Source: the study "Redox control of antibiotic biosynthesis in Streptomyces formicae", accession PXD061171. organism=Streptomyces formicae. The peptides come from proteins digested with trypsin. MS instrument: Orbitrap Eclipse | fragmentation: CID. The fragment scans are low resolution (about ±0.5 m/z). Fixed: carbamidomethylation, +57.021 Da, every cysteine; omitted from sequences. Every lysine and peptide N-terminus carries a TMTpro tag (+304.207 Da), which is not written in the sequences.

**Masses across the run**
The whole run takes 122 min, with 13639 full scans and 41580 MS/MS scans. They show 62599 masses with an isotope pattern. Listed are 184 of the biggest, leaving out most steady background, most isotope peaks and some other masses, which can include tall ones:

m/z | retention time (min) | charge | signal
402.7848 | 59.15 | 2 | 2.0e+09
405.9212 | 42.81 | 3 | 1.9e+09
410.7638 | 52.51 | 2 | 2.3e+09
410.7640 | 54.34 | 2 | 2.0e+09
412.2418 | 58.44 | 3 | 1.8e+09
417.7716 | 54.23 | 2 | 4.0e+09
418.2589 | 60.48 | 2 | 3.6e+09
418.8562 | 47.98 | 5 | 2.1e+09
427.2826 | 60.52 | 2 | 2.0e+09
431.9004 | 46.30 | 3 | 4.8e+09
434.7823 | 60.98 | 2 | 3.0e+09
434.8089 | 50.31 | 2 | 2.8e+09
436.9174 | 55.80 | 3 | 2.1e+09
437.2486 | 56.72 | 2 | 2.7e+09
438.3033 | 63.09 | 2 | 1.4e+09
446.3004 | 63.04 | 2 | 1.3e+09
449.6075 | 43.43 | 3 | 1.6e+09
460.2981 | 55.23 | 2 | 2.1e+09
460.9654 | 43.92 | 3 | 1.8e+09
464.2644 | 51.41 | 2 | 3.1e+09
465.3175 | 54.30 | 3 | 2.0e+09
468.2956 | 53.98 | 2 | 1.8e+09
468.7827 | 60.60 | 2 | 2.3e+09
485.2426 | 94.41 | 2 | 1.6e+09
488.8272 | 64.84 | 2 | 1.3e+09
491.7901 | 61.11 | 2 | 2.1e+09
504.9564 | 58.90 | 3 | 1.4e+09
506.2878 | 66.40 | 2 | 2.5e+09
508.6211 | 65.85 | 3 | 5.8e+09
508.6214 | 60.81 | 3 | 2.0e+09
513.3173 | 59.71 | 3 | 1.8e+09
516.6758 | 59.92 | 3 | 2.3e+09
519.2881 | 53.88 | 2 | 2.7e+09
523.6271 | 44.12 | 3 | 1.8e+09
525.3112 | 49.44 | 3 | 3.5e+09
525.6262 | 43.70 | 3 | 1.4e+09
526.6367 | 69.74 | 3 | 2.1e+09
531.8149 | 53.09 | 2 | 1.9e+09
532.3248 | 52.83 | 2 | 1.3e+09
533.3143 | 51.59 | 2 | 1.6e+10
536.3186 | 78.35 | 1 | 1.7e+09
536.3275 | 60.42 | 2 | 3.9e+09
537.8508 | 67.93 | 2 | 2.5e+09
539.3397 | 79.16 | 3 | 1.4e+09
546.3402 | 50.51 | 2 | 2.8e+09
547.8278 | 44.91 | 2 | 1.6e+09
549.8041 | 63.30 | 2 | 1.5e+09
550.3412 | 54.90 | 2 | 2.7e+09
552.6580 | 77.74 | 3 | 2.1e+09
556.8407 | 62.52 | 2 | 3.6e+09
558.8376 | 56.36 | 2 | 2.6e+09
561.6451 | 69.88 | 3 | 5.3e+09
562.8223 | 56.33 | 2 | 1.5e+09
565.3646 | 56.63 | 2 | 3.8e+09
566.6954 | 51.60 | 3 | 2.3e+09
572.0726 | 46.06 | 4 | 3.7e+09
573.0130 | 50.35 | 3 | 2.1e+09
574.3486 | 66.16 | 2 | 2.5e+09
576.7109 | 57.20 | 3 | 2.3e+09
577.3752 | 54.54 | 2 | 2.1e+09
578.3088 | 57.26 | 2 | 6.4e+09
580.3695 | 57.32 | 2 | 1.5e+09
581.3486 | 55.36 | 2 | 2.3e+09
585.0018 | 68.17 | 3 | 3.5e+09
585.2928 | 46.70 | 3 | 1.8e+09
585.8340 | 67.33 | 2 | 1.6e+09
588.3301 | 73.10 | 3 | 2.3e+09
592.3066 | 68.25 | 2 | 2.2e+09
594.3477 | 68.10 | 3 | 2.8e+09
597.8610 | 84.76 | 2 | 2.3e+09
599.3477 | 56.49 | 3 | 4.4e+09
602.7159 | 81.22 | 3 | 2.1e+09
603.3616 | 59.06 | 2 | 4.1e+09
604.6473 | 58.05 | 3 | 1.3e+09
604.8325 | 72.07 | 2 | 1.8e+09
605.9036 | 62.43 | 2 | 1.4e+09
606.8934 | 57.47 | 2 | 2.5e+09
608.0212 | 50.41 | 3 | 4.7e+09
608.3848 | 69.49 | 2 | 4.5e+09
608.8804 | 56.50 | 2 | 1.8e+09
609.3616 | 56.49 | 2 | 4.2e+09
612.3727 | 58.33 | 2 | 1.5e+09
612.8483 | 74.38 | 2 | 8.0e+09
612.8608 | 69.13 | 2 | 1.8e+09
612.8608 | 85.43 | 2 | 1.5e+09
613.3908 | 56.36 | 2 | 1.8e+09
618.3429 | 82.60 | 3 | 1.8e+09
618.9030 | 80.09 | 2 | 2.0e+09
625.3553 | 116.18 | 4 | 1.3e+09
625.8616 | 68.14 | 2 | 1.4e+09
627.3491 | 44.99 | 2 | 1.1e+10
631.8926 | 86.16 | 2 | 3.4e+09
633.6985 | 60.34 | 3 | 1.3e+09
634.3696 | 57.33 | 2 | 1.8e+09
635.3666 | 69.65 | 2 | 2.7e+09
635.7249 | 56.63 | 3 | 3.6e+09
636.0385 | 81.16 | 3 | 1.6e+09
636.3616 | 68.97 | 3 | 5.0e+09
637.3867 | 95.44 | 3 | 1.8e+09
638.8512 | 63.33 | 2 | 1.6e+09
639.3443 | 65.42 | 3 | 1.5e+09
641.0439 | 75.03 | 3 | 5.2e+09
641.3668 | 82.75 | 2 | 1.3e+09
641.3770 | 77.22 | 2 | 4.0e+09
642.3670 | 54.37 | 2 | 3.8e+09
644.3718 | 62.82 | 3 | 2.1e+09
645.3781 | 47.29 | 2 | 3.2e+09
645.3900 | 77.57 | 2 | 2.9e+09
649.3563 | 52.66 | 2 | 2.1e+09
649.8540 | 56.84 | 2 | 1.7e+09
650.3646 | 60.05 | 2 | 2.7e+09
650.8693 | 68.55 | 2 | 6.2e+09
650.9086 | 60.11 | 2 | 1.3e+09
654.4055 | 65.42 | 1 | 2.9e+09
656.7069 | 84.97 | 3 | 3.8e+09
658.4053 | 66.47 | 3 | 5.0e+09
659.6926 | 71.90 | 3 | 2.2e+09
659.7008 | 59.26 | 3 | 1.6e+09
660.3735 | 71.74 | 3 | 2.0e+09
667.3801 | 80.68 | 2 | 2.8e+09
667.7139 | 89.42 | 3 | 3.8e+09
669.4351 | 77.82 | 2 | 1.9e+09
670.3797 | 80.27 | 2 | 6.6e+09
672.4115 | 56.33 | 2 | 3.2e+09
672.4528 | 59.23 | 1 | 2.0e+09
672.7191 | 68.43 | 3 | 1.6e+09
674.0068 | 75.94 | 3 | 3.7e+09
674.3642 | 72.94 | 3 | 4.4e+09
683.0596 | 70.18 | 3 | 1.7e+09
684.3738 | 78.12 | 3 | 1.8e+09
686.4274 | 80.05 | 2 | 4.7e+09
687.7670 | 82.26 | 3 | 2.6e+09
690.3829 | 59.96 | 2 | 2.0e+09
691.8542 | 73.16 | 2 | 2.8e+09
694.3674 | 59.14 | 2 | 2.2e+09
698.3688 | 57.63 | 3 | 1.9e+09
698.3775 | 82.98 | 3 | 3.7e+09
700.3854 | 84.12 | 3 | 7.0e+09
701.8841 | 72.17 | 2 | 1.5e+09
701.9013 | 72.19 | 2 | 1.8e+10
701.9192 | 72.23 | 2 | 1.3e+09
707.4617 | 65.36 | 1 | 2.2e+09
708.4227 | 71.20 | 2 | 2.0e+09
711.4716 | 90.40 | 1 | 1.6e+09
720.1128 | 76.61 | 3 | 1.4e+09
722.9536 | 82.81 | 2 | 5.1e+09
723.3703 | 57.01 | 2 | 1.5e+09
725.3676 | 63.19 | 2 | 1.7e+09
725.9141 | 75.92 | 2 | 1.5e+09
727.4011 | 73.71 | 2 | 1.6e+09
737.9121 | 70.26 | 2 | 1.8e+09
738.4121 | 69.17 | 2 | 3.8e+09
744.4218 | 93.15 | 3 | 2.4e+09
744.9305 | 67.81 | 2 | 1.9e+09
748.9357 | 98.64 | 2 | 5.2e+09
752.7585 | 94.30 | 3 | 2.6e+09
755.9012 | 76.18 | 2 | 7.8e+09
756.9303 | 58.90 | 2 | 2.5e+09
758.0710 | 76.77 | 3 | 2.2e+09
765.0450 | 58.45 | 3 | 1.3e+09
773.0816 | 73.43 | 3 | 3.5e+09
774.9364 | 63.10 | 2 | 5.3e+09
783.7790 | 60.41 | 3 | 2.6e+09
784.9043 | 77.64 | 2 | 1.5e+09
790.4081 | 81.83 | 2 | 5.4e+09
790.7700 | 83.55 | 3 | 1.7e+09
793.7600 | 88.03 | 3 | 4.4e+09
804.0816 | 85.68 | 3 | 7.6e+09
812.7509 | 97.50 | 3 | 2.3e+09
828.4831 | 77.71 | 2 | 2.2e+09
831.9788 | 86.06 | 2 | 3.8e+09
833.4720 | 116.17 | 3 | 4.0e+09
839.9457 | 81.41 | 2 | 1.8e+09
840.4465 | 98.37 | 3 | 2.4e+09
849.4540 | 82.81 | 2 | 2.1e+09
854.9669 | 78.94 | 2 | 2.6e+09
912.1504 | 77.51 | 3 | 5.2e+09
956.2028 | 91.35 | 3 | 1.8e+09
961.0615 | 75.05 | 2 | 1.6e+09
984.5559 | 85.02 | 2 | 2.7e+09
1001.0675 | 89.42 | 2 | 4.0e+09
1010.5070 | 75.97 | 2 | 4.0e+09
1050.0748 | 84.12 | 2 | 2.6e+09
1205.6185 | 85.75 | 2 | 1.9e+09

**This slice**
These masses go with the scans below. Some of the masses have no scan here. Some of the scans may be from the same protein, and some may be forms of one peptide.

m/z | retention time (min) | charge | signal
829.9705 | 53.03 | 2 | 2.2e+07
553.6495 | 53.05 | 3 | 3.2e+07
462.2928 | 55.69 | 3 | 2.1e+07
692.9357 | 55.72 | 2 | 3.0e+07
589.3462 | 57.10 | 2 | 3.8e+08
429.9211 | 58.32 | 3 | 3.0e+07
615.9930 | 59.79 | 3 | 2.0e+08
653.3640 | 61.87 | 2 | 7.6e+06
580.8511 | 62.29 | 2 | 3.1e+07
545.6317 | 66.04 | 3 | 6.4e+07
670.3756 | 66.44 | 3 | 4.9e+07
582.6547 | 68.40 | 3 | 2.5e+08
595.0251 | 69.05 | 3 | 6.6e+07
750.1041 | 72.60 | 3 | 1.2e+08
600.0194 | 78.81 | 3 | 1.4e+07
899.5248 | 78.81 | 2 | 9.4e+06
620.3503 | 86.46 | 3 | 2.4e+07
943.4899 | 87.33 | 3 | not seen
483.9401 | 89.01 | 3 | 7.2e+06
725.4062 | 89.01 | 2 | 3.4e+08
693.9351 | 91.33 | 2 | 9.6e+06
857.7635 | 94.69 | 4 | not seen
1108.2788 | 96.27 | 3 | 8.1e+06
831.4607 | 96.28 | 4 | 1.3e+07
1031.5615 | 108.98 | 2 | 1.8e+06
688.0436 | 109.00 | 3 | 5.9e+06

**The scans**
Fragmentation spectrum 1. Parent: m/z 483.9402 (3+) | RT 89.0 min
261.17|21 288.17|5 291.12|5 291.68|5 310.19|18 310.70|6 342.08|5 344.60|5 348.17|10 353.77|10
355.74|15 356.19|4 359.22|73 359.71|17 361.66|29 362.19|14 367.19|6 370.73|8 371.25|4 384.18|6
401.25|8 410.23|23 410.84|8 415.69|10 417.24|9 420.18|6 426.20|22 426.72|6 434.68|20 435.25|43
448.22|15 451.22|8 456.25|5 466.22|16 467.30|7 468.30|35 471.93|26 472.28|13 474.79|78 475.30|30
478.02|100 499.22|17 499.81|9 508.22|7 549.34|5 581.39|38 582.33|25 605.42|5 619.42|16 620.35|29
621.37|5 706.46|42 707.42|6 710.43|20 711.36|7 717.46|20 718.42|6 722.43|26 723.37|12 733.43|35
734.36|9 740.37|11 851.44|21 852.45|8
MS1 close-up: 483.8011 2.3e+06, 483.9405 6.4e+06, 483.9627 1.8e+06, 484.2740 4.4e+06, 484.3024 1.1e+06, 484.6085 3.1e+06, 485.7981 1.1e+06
Sequence: YIEGTFFLR
Probability correct: 99%
Other candidates: none
Source protein: Xaa-Pro aminopeptidase (KY5_3975, A0A291QC02)
Ions assigned: precursor-H2O+++ 478.02; y3 435.25; b2 581.39; b1 468.30; y6-H2O 722.43; b5++ 434.68; b3 710.43; y6-H2O isotope 723.37; y6 740.37; y3-H2O 417.24; y6++ 370.73; b6++ 508.22; b3 isotope 711.36; b4++ 384.18; y2 288.17; y4++ 291.68

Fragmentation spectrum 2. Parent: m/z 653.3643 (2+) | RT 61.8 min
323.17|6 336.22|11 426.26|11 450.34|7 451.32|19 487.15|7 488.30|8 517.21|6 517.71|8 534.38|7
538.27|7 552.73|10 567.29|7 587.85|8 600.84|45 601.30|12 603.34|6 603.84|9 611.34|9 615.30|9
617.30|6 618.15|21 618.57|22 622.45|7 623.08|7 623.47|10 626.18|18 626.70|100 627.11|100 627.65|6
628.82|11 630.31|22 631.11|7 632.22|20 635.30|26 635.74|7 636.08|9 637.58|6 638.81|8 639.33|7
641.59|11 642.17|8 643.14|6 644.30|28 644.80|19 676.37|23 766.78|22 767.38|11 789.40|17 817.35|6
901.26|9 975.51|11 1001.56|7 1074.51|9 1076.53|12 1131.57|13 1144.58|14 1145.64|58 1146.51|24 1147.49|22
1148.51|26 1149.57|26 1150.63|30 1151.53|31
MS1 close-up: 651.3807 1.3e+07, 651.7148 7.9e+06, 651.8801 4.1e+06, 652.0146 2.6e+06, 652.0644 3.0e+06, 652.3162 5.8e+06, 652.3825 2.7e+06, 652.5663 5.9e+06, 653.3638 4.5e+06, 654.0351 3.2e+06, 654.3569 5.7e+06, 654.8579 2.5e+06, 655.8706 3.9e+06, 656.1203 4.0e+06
Sequence: GQGELWVGR
Probability correct: 75%
Other candidates: something else (confidence 25%)
Source protein: Xaa-Pro aminopeptidase (KY5_3975, A0A291QC02), if the peptide is right
Ions assigned: precursor-H2O++ 644.30; b4 676.37; y5 630.31; b5 789.40; b8 1131.57; b6 975.51; b7 1074.51; y5 isotope 631.11; y4 517.21

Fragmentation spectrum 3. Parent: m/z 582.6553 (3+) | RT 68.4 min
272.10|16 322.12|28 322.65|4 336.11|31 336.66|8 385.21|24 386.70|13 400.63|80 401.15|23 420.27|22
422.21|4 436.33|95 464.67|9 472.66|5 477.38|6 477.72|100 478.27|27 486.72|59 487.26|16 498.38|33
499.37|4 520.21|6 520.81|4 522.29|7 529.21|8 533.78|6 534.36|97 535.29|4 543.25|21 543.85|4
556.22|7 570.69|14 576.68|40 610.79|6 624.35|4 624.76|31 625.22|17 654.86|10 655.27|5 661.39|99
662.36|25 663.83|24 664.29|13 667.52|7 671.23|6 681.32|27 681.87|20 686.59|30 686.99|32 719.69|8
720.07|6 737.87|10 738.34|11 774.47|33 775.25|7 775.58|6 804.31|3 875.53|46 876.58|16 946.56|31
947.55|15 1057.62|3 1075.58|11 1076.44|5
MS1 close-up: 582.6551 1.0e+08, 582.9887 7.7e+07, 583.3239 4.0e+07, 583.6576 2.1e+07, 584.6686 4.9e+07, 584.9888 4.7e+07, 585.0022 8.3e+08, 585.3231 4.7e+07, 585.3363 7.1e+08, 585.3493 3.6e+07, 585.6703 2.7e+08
Sequence: DGGHEATIYLLPR
Probability correct: 99%
Other candidates: none
Source protein: Xaa-Pro aminopeptidase (KY5_3975, A0A291QC02)
Ions assigned: b7-H2O++ 477.72; y5 661.39; b3 534.36; b6++ 436.33; b5++ 400.63; b7++ 486.72; y7 875.53; precursor-H2O+++ 576.68; y6 774.47; y4 498.38; y8 946.56; b9++ 624.76; b4++ 336.11; b10++ 681.32; y5 isotope 662.36; y3 385.21; y12++ 663.83; b1 420.27; b8++ 543.25; y7 isotope 876.58; y2 272.10; y8 isotope 947.55; y9 1075.58; b11++ 738.34; y12-H2O++ 654.86; b2 477.38; b4 671.23; y9 isotope 1076.44; y4 isotope 499.37; b3 isotope 535.29

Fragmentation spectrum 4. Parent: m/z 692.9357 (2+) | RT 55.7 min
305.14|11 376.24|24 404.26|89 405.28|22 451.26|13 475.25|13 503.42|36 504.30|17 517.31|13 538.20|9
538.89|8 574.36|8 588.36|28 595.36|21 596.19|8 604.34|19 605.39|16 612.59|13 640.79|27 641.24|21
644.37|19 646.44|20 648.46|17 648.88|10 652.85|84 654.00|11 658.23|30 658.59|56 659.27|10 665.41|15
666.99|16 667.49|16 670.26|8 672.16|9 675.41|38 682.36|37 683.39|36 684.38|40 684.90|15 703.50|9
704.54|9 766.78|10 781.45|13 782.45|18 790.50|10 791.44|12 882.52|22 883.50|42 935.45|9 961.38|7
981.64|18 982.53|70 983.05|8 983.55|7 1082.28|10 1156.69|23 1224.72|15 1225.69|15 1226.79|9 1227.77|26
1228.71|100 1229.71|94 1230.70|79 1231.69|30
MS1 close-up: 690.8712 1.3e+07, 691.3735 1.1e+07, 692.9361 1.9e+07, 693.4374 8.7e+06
Sequence: VVTVSGSK
Probability correct: 99%
Other candidates: none
Source protein: Sensory transduction protein RegX3 (KY5_3736c, A0A291QBA7)
Ions assigned: b1 404.26; precursor-H2O++ 684.38; y4 682.36; b2 503.42; a1 376.24; y6 882.52; b1 isotope 405.28; y3 595.36; b3 604.34; y7 981.64; b2 isotope 504.30; y4-NH3 665.41; y5 781.45; y1 451.26; b5 790.50; y2 538.20; b4 703.50; y3 isotope 596.19

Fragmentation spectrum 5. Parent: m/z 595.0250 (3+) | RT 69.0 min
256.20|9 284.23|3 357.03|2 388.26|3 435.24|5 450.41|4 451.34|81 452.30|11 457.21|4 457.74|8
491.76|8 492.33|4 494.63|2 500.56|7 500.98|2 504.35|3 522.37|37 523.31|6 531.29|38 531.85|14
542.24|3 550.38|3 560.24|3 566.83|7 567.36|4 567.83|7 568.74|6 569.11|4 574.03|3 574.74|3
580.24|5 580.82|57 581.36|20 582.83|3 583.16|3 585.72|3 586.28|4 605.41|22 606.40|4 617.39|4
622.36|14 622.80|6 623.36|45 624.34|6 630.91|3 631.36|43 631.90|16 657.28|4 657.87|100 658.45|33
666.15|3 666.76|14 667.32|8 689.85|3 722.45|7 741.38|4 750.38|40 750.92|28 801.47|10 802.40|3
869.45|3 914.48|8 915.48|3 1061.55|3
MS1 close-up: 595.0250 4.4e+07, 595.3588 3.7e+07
Sequence: SNVPVIM(+15.99)VTAK
Probability correct: 99%
Other candidates: none
Source protein: Sensory transduction protein RegX3 (KY5_3736c, A0A291QBA7)
Ions assigned: b10-H2O++ 657.87; y1 451.34; b8++ 580.82; y3 623.36; b9++ 631.36; b7++ 531.29; y2 522.37; b3 or y3-H2O 605.41; b9-H2O++ 622.36; b10++ 666.76; y1 isotope 452.30; b5 801.47; y6++ 491.76; b6++ 457.74; b6 914.48; y4 722.45; y3 isotope 624.34; y2 isotope 523.31; y5++ 435.24; b7 1061.55; y2-H2O 504.35; b6 isotope 915.48; y5 869.45; b5 isotope 802.40

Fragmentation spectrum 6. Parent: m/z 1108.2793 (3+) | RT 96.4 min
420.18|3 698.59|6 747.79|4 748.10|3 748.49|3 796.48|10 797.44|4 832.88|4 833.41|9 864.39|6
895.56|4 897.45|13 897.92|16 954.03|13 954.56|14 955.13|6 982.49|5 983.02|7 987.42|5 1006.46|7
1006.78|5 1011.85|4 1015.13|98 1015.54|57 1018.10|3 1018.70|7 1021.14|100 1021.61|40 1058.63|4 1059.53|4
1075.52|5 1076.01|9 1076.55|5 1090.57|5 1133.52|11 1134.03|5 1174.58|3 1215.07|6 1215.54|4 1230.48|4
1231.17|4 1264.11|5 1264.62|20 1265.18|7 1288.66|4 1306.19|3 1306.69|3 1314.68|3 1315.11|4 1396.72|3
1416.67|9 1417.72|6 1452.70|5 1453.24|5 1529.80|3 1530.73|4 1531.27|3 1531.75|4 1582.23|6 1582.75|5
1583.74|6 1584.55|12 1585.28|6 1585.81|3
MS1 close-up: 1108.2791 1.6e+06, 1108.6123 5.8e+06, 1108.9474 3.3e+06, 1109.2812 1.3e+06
Sequence: DSEIDKVVGLEIGADDYVTKPF
Probability correct: 99%
Other candidates: none
Source protein: Sensory transduction protein RegX3 (KY5_3736c, A0A291QBA7)
Ions assigned: b20+++ 1021.14; b20-H2O+++ 1015.13; b18++ 1264.62; b11++ 897.92; b12++ 954.03; b16++ 1133.52; y4 796.48; y10 1416.67; b10++ 833.41; b15++ 1076.01; y10 isotope 1417.72; b5 864.39; b13++ 982.49; y6 1058.63; y8 1288.66; y4 isotope 797.44; b20++ 1530.73; y5 895.56; y6 isotope 1059.53; b8++ 748.10; b14++ 1018.10; y11 1529.80; b19++ 1314.68; b1 420.18

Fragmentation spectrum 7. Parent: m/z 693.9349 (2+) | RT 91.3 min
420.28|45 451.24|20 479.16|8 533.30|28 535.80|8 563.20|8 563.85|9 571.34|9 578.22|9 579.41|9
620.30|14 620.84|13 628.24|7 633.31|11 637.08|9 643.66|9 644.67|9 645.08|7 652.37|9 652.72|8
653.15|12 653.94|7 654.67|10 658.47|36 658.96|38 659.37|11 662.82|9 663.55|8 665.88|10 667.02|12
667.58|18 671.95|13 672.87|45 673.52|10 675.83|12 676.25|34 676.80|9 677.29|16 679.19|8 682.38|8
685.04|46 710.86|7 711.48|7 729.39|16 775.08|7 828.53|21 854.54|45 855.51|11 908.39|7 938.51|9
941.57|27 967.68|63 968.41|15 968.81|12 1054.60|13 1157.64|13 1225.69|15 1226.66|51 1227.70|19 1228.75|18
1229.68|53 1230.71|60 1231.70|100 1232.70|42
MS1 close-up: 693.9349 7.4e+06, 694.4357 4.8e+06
Sequence: DLPVVLLTGR
Probability correct: 99%
Other candidates: none
Source protein: Uncharacterized protein (KY5_6372, A0A291QHV7)
Ions assigned: y9 967.68; precursor-H2O++ 685.04; y8 854.54; b1 420.28; y6 658.47; b2 533.30; b6 941.57; b5 828.53; b4 729.39; b7 1054.60; y8 isotope 855.51; b4-H2O 711.48

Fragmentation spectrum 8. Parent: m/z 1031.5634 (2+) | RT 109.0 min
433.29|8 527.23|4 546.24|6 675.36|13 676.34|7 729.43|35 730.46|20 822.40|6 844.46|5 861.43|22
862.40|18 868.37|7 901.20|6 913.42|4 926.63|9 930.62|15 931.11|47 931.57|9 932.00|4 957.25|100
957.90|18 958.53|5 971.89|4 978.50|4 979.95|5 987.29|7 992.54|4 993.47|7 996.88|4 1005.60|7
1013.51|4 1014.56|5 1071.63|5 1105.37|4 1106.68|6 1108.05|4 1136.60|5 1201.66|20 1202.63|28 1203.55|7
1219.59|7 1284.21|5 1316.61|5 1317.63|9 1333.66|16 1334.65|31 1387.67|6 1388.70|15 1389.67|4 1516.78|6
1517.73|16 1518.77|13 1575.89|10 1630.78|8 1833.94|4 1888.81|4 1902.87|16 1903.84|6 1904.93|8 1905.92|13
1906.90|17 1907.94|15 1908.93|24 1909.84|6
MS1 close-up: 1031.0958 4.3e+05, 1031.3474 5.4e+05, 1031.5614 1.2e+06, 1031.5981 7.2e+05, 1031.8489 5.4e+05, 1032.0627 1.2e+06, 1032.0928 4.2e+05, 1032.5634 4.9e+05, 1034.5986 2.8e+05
Sequence: GAIEADMLLDAIQELR
Probability correct: 99%
Other candidates: none
Source protein: Division initiation protein (KY5_1114c, A0A291Q3E7)
Ions assigned: y6 729.43; b6 861.43; y10 1201.66; y6 isotope 730.46; b12 1517.73; b10 1333.66; b12 isotope 1518.77; b4 675.36; b2 433.29; b4 isotope 676.34; b3 546.24; y13 1516.78; y12 1387.67; y7 844.46; y11 1316.61; y4-H2O 527.23; b7 992.54

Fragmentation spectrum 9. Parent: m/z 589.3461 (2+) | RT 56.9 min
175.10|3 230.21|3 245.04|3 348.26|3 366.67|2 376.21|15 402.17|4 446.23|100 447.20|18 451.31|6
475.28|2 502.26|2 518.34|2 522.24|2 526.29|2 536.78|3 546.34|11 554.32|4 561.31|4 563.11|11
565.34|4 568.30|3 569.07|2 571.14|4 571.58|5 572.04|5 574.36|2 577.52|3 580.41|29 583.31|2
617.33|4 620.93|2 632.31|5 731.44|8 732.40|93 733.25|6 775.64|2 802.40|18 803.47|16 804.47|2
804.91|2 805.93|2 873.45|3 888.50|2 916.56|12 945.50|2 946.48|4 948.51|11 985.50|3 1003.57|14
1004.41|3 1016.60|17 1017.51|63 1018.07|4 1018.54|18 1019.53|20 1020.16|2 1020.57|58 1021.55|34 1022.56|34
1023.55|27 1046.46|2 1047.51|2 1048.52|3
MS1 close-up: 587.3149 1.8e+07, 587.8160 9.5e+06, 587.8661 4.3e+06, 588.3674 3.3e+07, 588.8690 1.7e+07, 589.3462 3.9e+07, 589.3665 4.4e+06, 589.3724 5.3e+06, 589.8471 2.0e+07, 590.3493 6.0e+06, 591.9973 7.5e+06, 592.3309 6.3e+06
Sequence: AAVADALSR
Probability correct: 99%
Other candidates: none
Source protein: Putative peptide transport ATP-binding protein (KY5_5857c, A0A291QHF8)
Ions assigned: y4 446.23; b5 732.40; precursor-H2O++ 580.41; y8 802.40; b6 803.47; b1 376.21; b8 1003.57; b7 916.56; b3 546.34; y7 731.44; b5 isotope 733.25; y6 632.31; b4 617.33; y5 561.31; b8-H2O 985.50; y1 175.10; b8 isotope 1004.41; y2-NH3 245.04; a1 348.26; b6 isotope 804.47; a3 518.34

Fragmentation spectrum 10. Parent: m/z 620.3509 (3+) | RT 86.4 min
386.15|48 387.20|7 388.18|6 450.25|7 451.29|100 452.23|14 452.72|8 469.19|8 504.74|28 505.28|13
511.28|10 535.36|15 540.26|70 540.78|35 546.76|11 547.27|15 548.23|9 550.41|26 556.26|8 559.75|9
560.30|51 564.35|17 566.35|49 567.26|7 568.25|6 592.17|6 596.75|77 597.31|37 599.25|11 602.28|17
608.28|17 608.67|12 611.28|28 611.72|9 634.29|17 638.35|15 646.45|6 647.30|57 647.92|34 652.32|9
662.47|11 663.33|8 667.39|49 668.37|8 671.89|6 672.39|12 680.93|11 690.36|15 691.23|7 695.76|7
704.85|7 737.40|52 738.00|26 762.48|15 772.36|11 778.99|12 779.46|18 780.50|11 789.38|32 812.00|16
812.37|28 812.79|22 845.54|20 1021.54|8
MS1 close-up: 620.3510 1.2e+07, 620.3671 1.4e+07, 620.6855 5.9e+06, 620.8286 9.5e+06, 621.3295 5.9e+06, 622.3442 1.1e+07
Sequence: FDAGIEAALTDK
Probability correct: 99%
Other candidates: none
Source protein: Xaa-Pro aminopeptidase (KY5_3975, A0A291QC02)
Ions assigned: y1 451.29; b9++ 596.75; b8++ 540.26; b10++ or y10++ 647.30; y3 667.39; y2 566.35; y9++ 611.28; b7++ 504.74; y4-H2O 762.48; b3 638.35; b6++ 469.19; y3 isotope 668.37

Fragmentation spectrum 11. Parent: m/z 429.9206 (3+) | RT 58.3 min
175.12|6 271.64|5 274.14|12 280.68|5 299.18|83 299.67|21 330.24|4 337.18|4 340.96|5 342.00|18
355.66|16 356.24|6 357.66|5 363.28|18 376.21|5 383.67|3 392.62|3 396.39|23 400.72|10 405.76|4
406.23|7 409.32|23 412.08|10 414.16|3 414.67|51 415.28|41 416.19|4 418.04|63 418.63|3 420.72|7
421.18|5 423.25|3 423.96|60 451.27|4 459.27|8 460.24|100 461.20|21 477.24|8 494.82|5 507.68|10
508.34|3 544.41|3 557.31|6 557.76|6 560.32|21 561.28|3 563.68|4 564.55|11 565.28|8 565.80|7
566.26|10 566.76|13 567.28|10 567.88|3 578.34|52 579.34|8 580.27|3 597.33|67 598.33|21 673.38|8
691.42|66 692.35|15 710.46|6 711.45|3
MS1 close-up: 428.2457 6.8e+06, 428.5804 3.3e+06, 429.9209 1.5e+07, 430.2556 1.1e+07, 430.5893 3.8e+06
Sequence: ATTLHWVR
Probability correct: 99%
Other candidates: none
Source protein: Xaa-Pro aminopeptidase (KY5_3975, A0A291QC02)
Ions assigned: y3 460.24; y4++ 299.18; y4 597.33; b4 691.42; precursor-H2O+++ 423.96; b3 578.34; b5++ 414.67; b3-H2O 560.32; y4 isotope 598.33; y3 isotope 461.20; y5++ 355.66; b4 isotope 692.35; y2 274.14; b6++ 507.68; b2 477.24; b3 isotope 579.34; b4-H2O 673.38; b2-H2O 459.27; y5 710.46; b7++ 557.31; y1 175.12; b1 376.21; y5 isotope 711.45; b3-H2O isotope 561.28

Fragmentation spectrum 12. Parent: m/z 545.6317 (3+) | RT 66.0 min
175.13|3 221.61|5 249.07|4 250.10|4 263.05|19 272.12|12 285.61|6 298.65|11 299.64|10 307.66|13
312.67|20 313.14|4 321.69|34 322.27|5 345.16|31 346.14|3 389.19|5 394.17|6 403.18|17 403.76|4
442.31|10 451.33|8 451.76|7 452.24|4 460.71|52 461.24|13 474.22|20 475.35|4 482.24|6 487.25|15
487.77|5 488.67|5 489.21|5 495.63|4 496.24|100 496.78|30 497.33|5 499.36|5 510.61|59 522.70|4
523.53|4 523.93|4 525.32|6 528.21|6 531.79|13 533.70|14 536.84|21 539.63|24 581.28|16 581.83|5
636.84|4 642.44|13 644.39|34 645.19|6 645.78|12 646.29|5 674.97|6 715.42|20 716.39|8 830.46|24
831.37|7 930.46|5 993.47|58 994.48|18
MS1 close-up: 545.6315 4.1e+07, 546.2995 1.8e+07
Sequence: HTVYDAVAEGLR
Probability correct: 99%
Other candidates: none
Source protein: Putative peptide transport ATP-binding protein (KY5_5857c, A0A291QHF8)
Ions assigned: b6++ 496.24; y9 993.47; b5++ 460.71; b3++ 321.69; y6 644.39; y3 345.16; y8 830.46; precursor-H2O+++ 539.63; b7-H2O++ 536.84; y4 474.22; y7 715.42; y9 isotope 994.48; b4++ 403.18; b8++ 581.28; b6-H2O++ 487.25; b3 642.44; b2++ 272.12; b9++ 645.78; b1 442.31; y7 isotope 716.39; y8 isotope 831.37; b2-H2O 525.32; y6 isotope 645.19; b1++ 221.61; b9-H2O++ 636.84; y4 isotope 475.35; y1 175.13

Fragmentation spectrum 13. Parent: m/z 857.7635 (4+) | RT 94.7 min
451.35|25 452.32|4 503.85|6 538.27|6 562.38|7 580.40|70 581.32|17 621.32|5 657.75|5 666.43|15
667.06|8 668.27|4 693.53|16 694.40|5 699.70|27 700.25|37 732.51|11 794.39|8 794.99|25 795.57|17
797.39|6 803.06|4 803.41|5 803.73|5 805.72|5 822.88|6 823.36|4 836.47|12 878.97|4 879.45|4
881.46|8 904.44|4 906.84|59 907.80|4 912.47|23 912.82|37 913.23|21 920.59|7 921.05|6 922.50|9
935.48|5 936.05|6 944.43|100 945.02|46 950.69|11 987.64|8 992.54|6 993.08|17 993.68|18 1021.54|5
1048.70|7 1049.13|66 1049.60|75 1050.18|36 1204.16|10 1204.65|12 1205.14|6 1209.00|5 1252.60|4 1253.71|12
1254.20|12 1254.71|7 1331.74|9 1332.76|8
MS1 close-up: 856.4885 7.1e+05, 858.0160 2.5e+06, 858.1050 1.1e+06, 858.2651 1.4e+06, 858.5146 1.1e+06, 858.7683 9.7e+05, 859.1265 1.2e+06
Sequence: VIGKPQDLEPALNIPGGVVQTLEK
Probability correct: 99%
Other candidates: none
Source protein: Division initiation protein (KY5_1114c, A0A291Q3E7)
Ions assigned: b14++ 1049.60; y2 580.40; y1 451.35; b9++ 794.99; b13++ 993.08; y2 isotope 581.32; y3 693.53; y10++ 666.43; b18++ 1204.65; b19++ 1254.20; y13++ 836.47; y10 1331.74; y5 922.50; y4 794.39; y10 isotope 1332.76; y2-H2O 562.38; y15++ 920.59; b4++ 503.85; y3 isotope 694.40; y6 1021.54; y1 isotope 452.32

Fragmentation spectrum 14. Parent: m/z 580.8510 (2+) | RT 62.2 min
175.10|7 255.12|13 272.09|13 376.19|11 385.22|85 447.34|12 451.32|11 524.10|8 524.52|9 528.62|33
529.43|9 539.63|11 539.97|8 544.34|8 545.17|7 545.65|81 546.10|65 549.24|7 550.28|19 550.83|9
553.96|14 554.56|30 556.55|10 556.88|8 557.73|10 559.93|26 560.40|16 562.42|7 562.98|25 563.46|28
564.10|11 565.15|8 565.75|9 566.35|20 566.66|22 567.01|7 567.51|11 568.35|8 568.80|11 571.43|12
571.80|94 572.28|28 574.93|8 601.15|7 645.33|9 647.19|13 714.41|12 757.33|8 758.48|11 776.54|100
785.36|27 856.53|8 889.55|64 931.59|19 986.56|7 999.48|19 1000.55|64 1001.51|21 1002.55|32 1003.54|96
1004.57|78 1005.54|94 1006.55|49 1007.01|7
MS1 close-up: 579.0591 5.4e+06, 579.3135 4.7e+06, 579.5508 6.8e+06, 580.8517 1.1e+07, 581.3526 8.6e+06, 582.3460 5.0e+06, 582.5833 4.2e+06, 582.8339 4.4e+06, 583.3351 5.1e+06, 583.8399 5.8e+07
Sequence: AALSELPR
Probability correct: 99%
Other candidates: none
Source protein: Tyrosine--tRNA ligase (tyrS, A0A291Q4S8)
Ions assigned: b5 776.54; precursor-H2O++ 571.80; y3 385.22; b6 889.55; y7 785.36; b3 560.40; y2 272.09; b4 647.19; y2-NH3 255.12; b2 447.34; y6 714.41; b5-H2O 758.48; b1 376.19; y1 175.10; y5 601.15; b7 986.56

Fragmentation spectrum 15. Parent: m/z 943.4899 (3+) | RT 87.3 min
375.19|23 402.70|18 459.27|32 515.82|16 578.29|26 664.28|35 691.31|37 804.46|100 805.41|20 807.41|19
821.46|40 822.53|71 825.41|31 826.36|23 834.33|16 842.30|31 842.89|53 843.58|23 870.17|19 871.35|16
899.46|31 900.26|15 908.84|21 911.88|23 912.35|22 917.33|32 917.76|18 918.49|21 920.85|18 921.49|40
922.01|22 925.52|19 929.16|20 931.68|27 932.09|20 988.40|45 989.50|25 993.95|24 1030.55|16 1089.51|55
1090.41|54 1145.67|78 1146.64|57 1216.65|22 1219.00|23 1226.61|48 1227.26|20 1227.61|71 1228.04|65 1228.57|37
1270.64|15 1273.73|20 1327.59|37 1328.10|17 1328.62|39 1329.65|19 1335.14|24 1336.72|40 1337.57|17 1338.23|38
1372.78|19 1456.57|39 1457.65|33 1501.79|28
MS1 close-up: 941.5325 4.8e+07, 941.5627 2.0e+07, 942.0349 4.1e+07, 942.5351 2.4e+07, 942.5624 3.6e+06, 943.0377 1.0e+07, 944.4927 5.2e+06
Sequence: SGELLLLDAGVETHTYYTADVTR
Probability correct: 99%
Other candidates: none
Source protein: Xaa-Pro aminopeptidase (KY5_3975, A0A291QC02)
Ions assigned: b5 804.46; b8 1145.67; b20++ 1227.61; b8 isotope 1146.64; y9 1089.51; y15++ 842.89; y10 1226.61; y8 988.40; b15++ 921.49; y12 1456.57; b4 691.31; y11 1327.59; y11++ 664.28; y12 isotope 1457.65; y7 825.41; b12 1501.79; b3 578.29; y8 isotope 989.50; y3 375.19; b15-H2O++ 911.88; b9 1216.65; b10 1273.73; b5 isotope 805.41; b11 1372.78; b5++ 402.70; b22++ 1328.10; b7 1030.55; b7++ 515.82

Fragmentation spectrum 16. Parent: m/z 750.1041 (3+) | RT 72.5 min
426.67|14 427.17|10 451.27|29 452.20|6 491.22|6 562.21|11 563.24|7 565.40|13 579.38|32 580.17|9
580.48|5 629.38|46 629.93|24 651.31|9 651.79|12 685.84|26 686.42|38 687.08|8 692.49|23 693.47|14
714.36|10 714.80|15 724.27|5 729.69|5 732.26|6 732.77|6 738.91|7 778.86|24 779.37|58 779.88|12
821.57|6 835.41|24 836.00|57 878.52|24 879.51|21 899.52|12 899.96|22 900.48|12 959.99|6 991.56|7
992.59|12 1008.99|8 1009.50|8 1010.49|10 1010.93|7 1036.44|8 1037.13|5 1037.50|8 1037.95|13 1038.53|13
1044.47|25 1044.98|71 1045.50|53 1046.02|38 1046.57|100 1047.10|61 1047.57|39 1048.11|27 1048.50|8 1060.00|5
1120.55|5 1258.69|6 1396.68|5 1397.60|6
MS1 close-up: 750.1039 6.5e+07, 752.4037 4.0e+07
Sequence: KDEFEIGELQK
Probability correct: 99%
Other candidates: none
Source protein: Xaa-Pro aminopeptidase (KY5_3975, A0A291QC02)
Ions assigned: b8++ 779.37; b5++ 629.38; y2 579.38; y1 451.27; b6++ 685.84; b9++ or b2-NH3 835.41; y5 878.52; y3 692.49; b10++ 899.96; b7++ 714.80; b2++ 426.67; y6 991.56; y4 821.57; b3++ 491.22; y1 isotope 452.20; y9 isotope 1397.60; y9 1396.68; y7 1120.55

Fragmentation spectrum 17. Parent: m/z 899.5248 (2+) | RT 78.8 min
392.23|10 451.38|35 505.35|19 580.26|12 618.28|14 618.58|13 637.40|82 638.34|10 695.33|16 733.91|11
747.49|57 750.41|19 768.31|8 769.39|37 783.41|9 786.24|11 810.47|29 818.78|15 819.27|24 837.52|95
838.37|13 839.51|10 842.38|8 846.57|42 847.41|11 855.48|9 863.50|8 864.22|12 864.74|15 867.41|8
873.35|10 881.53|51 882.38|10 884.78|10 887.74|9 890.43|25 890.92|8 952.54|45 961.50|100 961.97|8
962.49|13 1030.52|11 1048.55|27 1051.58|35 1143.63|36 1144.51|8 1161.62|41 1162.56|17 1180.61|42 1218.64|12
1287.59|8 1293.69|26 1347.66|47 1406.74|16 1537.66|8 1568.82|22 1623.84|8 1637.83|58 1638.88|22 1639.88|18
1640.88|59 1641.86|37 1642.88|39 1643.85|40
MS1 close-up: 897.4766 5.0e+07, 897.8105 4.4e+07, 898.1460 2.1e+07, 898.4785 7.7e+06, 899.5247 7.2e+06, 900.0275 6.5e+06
Sequence: SLLEVDSIGEK
Probability correct: 99%
Other candidates: none
Source protein: Putative cytochrome P450 (KY5_5349, A0A291QFR4)
Ions assigned: b6 961.50; y5 837.52; y3 637.40; b4 747.49; b10 1347.66; y6 952.54; b5 846.57; y8 1180.61; b8 1161.62; b8-H2O 1143.63; y7 1051.58; y1 451.38; b7 1048.55; y9 1293.69; precursor-H2O++ 890.43; b2 505.35; y4 750.41; y10 1406.74; b3 618.28; y5 isotope 838.37; y2 580.26; b9 1218.64; b7-H2O 1030.52; b5 isotope 847.41; b1 392.23; y3 isotope 638.34; b8-H2O isotope 1144.51

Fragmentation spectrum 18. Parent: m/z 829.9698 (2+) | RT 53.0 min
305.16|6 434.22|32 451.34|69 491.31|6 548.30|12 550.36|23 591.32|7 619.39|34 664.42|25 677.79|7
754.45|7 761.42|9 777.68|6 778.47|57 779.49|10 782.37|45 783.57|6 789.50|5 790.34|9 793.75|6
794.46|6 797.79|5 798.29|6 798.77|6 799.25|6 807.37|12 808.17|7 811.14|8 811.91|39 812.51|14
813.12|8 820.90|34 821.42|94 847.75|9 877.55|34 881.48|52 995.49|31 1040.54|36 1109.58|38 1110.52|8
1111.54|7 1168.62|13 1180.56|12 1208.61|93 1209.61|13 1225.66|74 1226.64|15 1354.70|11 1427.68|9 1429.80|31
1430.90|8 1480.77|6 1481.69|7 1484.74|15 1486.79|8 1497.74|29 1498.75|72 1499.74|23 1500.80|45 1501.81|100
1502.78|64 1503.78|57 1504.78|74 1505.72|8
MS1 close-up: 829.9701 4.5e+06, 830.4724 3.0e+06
Sequence: EGGAYVNNVK
Probability correct: 99%
Other candidates: none
Source protein: Tyrosine--tRNA ligase (tyrS, A0A291Q4S8)
Ions assigned: precursor-H2O++ 821.42; b9 1208.61; y9 1225.66; y1 451.34; y4 778.47; b6 881.48; b5 782.37; b8 1109.58; y6 1040.54; y5 877.55; b4 619.39; b1 434.22; b7 995.49; y3 664.42; y2 550.36; y9 isotope 1226.64; y8 1168.62; b9 isotope 1209.61; b3 548.30; y4 isotope 779.49; y4-NH3 761.42; b8 isotope 1110.52; a4 591.32; a5 754.45; b2 491.31; b5 isotope 783.57

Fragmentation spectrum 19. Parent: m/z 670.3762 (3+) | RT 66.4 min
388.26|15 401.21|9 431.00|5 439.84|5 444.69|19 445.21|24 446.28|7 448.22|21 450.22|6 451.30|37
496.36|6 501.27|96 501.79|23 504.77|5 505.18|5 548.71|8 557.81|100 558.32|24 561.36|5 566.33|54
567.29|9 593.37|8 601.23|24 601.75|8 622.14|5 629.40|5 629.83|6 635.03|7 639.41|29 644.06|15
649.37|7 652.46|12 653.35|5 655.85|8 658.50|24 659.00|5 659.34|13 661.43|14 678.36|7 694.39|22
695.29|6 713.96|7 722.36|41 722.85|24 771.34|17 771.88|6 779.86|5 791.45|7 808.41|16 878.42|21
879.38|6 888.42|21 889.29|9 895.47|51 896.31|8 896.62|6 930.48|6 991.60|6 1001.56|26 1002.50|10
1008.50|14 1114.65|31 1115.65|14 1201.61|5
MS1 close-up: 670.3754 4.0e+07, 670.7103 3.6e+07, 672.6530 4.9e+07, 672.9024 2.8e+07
Sequence: DGSGGPLLISNQDK
Probability correct: 99%
Other candidates: none
Source protein: Trypsin-co-occurring domain-containing protein (KY5_6581, A0A291QIP9)
Ions assigned: b9++ 557.81; b8++ 501.27; y2 566.33; y5 895.47; b12++ 722.36; y1 451.30; b9 1114.65; b8 1001.56; b10++ 601.23; b11++ 658.50; b7++ 445.21; y3 694.39; y5-NH3 878.42; b7 888.42; y5++ 448.22; y4 808.41; b9 isotope 1115.65; y6 1008.50; b8 isotope 1002.50; b7 isotope 889.29; y2 isotope 567.29; y5 isotope 896.31; b11-H2O++ 649.37; y4-NH3 791.45; b5 678.36; y3 isotope 695.29; y6-NH3 991.60; y5-NH3 isotope 879.38; b10 1201.61; y6++ 504.77; b13++ 779.86; y7++ 561.36

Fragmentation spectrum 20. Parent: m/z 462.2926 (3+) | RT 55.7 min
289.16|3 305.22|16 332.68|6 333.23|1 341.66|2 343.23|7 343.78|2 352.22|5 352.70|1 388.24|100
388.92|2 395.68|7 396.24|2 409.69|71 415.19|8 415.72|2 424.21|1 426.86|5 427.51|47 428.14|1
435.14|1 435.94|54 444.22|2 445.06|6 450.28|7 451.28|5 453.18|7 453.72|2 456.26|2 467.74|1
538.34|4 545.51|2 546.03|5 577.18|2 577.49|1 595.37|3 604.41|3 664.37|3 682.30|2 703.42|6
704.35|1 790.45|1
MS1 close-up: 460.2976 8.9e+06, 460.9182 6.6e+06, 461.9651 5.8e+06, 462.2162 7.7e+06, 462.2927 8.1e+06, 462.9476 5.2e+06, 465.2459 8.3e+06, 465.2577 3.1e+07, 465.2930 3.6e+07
Same neutral mass as scan 4, at another charge and at about the same time. Recurring here: scan 4's b3, b4, b5, y2 and y3.
Sequence: VVTVSGSK
Probability correct: 90%
Other candidates: none
Source protein: Sensory transduction protein RegX3 (KY5_3736c, A0A291QBA7)
Ions assigned: b4-H2O++ 343.23; b4 703.42; b4++ 352.22; y2 538.34; y4-H2O 664.37; b3 604.41; y3 595.37; b4 isotope 704.35; b5 790.45

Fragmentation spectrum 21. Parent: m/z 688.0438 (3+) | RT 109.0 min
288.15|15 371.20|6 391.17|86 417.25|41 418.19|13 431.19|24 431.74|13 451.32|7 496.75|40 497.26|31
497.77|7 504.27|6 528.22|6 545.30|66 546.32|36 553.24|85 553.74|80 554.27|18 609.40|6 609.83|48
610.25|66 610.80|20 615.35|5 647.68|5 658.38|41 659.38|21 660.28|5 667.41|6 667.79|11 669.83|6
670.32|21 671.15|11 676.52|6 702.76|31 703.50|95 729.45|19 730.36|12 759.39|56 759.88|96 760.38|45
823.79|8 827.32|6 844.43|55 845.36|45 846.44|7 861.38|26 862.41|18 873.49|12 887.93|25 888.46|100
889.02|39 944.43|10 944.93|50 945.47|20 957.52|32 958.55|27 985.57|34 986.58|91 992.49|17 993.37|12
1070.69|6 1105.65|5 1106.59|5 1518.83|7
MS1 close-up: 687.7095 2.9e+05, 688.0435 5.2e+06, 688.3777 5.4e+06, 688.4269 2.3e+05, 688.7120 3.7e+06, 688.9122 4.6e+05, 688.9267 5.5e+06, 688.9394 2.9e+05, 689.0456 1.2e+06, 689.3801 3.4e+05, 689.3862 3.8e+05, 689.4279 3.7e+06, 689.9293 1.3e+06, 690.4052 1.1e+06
Same neutral mass as scan 8, in a different charge state and at about the same time. Recurring here: that scan's b6, b7, y6 and y7.
Sequence: GAIEADMLLDAIQELR
Probability correct: 90%
Other candidates: none
Source protein: Division initiation protein (KY5_1114c, A0A291Q3E7)
Ions assigned: b14++ 888.46; b12++ 759.88; b8++ 553.24; y4 545.30; b9++ 610.25; y7 844.43; b15++ 944.93; y5 658.38; y3 417.25; y8 957.52; b11++ 702.76; b6 861.38; b6++ 431.19; y5 isotope 659.38; y6 729.45; b6 isotope 862.41; b7 992.49; y2 288.15; y3 isotope 418.19; b7 isotope 993.37; b10++ 667.79; y7-NH3 827.32; y4-NH3 528.22; y9 1070.69; b8 1105.65

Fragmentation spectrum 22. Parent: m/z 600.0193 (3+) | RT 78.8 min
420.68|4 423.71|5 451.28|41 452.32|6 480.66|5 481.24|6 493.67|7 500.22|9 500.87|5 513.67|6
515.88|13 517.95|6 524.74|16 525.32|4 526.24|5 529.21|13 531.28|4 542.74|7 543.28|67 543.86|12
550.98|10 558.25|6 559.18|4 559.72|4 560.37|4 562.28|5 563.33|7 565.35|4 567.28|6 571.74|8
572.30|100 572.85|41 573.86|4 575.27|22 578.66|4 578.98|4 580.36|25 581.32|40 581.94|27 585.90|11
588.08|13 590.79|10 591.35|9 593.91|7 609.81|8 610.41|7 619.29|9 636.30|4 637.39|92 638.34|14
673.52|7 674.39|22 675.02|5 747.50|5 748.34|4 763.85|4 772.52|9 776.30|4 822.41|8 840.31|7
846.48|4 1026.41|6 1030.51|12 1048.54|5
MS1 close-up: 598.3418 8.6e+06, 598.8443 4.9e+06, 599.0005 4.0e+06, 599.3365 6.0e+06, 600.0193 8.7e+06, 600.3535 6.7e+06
The same neutral mass as scan 17, in a different charge state and at about the same time. Shared peaks include scan 17's b4, b5, b7, y1, y2 and y3.
Sequence: SLLEVDSIGEK
Probability correct: 99%
Other candidates: none
Source protein: Putative cytochrome P450 (KY5_5349, A0A291QFR4)
Ions assigned: b8-H2O++ 572.30; y3 637.39; y1 451.28; b8++ 581.32; y2 580.36; b10++ 674.39; b7++ 524.74; y3 isotope 638.34; b7-H2O++ 515.88; b7-H2O 1030.51; y8++ 590.79; y3-H2O 619.29; y1 isotope 452.32; b4 747.50; b7 1048.54; b5 846.48

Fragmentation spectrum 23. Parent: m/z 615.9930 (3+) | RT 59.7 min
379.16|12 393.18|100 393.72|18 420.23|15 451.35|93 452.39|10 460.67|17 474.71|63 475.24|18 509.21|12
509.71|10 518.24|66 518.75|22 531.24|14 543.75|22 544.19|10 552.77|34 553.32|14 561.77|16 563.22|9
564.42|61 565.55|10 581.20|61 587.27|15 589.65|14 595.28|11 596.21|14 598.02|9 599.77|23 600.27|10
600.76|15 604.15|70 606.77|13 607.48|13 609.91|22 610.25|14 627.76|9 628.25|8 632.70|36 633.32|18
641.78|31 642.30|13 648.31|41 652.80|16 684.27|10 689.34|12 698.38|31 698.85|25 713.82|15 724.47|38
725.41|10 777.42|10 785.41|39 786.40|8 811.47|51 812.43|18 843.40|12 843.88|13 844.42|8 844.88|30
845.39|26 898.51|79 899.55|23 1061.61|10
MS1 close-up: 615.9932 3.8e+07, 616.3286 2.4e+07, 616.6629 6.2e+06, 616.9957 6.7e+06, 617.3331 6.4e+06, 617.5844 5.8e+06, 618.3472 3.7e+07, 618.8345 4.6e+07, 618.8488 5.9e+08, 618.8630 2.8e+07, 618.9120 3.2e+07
Sequence: DLDHYSSCLK
Probability correct: 99%
Other candidates: none
Source protein: Large-conductance mechanosensitive channel (mscL, A0A291Q9N5)
Ions assigned: b4++ 393.18; y1 451.35; y5 898.51; b6++ 518.24; b5++ 474.71; y2 564.42; y4 811.47; b3 648.31; b4 785.41; y3 724.47; b7-H2O++ 552.77; b9++ 698.38; b8++ 641.78; y5 isotope 899.55; y7++ 599.77; y4 isotope 812.43; b7++ 561.77; b1 420.23; y9++ 713.82; y6++ 531.24; precursor-H2O+++ 610.25; b9-H2O++ 689.34; y6 1061.61; y3 isotope 725.41; y1 isotope 452.39; y2 isotope 565.55; b4 isotope 786.40

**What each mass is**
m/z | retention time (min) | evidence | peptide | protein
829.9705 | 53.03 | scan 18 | EGGAYVNNVK | tyrS
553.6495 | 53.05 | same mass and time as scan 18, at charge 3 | EGGAYVNNVK | tyrS
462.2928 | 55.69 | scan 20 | VVTVSGSK | Sensory transduction protein RegX3 (A0A291QBA7)
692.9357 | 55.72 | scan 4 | VVTVSGSK | Sensory transduction protein RegX3 (A0A291QBA7)
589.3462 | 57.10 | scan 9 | AAVADALSR | Putative peptide transport ATP-binding protein (A0A291QHF8)
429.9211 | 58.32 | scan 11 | ATTLHWVR | Xaa-Pro aminopeptidase (A0A291QC02)
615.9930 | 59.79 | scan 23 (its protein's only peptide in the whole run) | DLDHYSSCLK | mscL (rests on one peptide)
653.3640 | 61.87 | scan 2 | GQGELWVGR (uncertain) | Xaa-Pro aminopeptidase (A0A291QC02), if the peptide is right
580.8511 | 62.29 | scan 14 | AALSELPR | tyrS
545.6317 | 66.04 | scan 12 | HTVYDAVAEGLR | Putative peptide transport ATP-binding protein (A0A291QHF8)
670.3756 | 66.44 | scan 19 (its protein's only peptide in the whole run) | DGSGGPLLISNQDK | Trypsin-co-occurring domain-containing protein (A0A291QIP9) (rests on one peptide)
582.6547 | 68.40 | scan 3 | DGGHEATIYLLPR | Xaa-Pro aminopeptidase (A0A291QC02)
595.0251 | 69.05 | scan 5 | SNVPVIM(+15.99)VTAK | Sensory transduction protein RegX3 (A0A291QBA7)
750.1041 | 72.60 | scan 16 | KDEFEIGELQK | Xaa-Pro aminopeptidase (A0A291QC02)
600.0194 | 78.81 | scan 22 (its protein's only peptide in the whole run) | SLLEVDSIGEK | Putative cytochrome P450 (A0A291QFR4) (rests on one peptide)
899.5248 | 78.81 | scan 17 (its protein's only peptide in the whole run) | SLLEVDSIGEK | Putative cytochrome P450 (A0A291QFR4) (rests on one peptide)
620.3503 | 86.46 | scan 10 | FDAGIEAALTDK | Xaa-Pro aminopeptidase (A0A291QC02)
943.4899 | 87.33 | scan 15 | SGELLLLDAGVETHTYYTADVTR | Xaa-Pro aminopeptidase (A0A291QC02)
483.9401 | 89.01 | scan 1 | YIEGTFFLR | Xaa-Pro aminopeptidase (A0A291QC02)
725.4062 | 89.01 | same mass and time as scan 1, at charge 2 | YIEGTFFLR | Xaa-Pro aminopeptidase (A0A291QC02)
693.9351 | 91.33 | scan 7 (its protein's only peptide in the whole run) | DLPVVLLTGR | Uncharacterized protein (A0A291QHV7) (rests on one peptide)
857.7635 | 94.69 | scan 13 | VIGKPQDLEPALNIPGGVVQTLEK | Division initiation protein (A0A291Q3E7)
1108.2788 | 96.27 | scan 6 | DSEIDKVVGLEIGADDYVTKPF | Sensory transduction protein RegX3 (A0A291QBA7)
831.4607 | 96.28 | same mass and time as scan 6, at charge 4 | DSEIDKVVGLEIGADDYVTKPF | Sensory transduction protein RegX3 (A0A291QBA7)
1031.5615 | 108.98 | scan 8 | GAIEADMLLDAIQELR | Division initiation protein (A0A291Q3E7)
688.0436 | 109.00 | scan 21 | GAIEADMLLDAIQELR | Division initiation protein (A0A291Q3E7)

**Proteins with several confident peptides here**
- Scans 1, 3, 10, 11, 15 and 16: 6 peptides of Xaa-Pro aminopeptidase (KY5_3975, A0A291QC02). These scans cover residues 118-130, 188-199, 219-229, 255-263, 283-290 and 297-319 of its 487 residues. Scan 2 may belong here too.
- Scans 4, 5, 6 and 20: 3 peptides of Sensory transduction protein RegX3 (KY5_3736c, A0A291QBA7). These scans cover residues 71-103 and 143-150 of its 226 residues.
- Scans 8, 13 and 21: 2 peptides of Division initiation protein (KY5_1114c, A0A291Q3E7). These scans cover residues 162-177 and 220-243 of its 275 residues.
- Scans 9 and 12: 2 peptides of Putative peptide transport ATP-binding protein (KY5_5857c, A0A291QHF8). These scans cover residues 109-120 and 130-138 of its 329 residues.
- Scans 14 and 18: 2 peptides of Tyrosine--tRNA ligase (tyrS, A0A291Q4S8). These scans cover residues 339-346 and 377-386 of its 422 residues.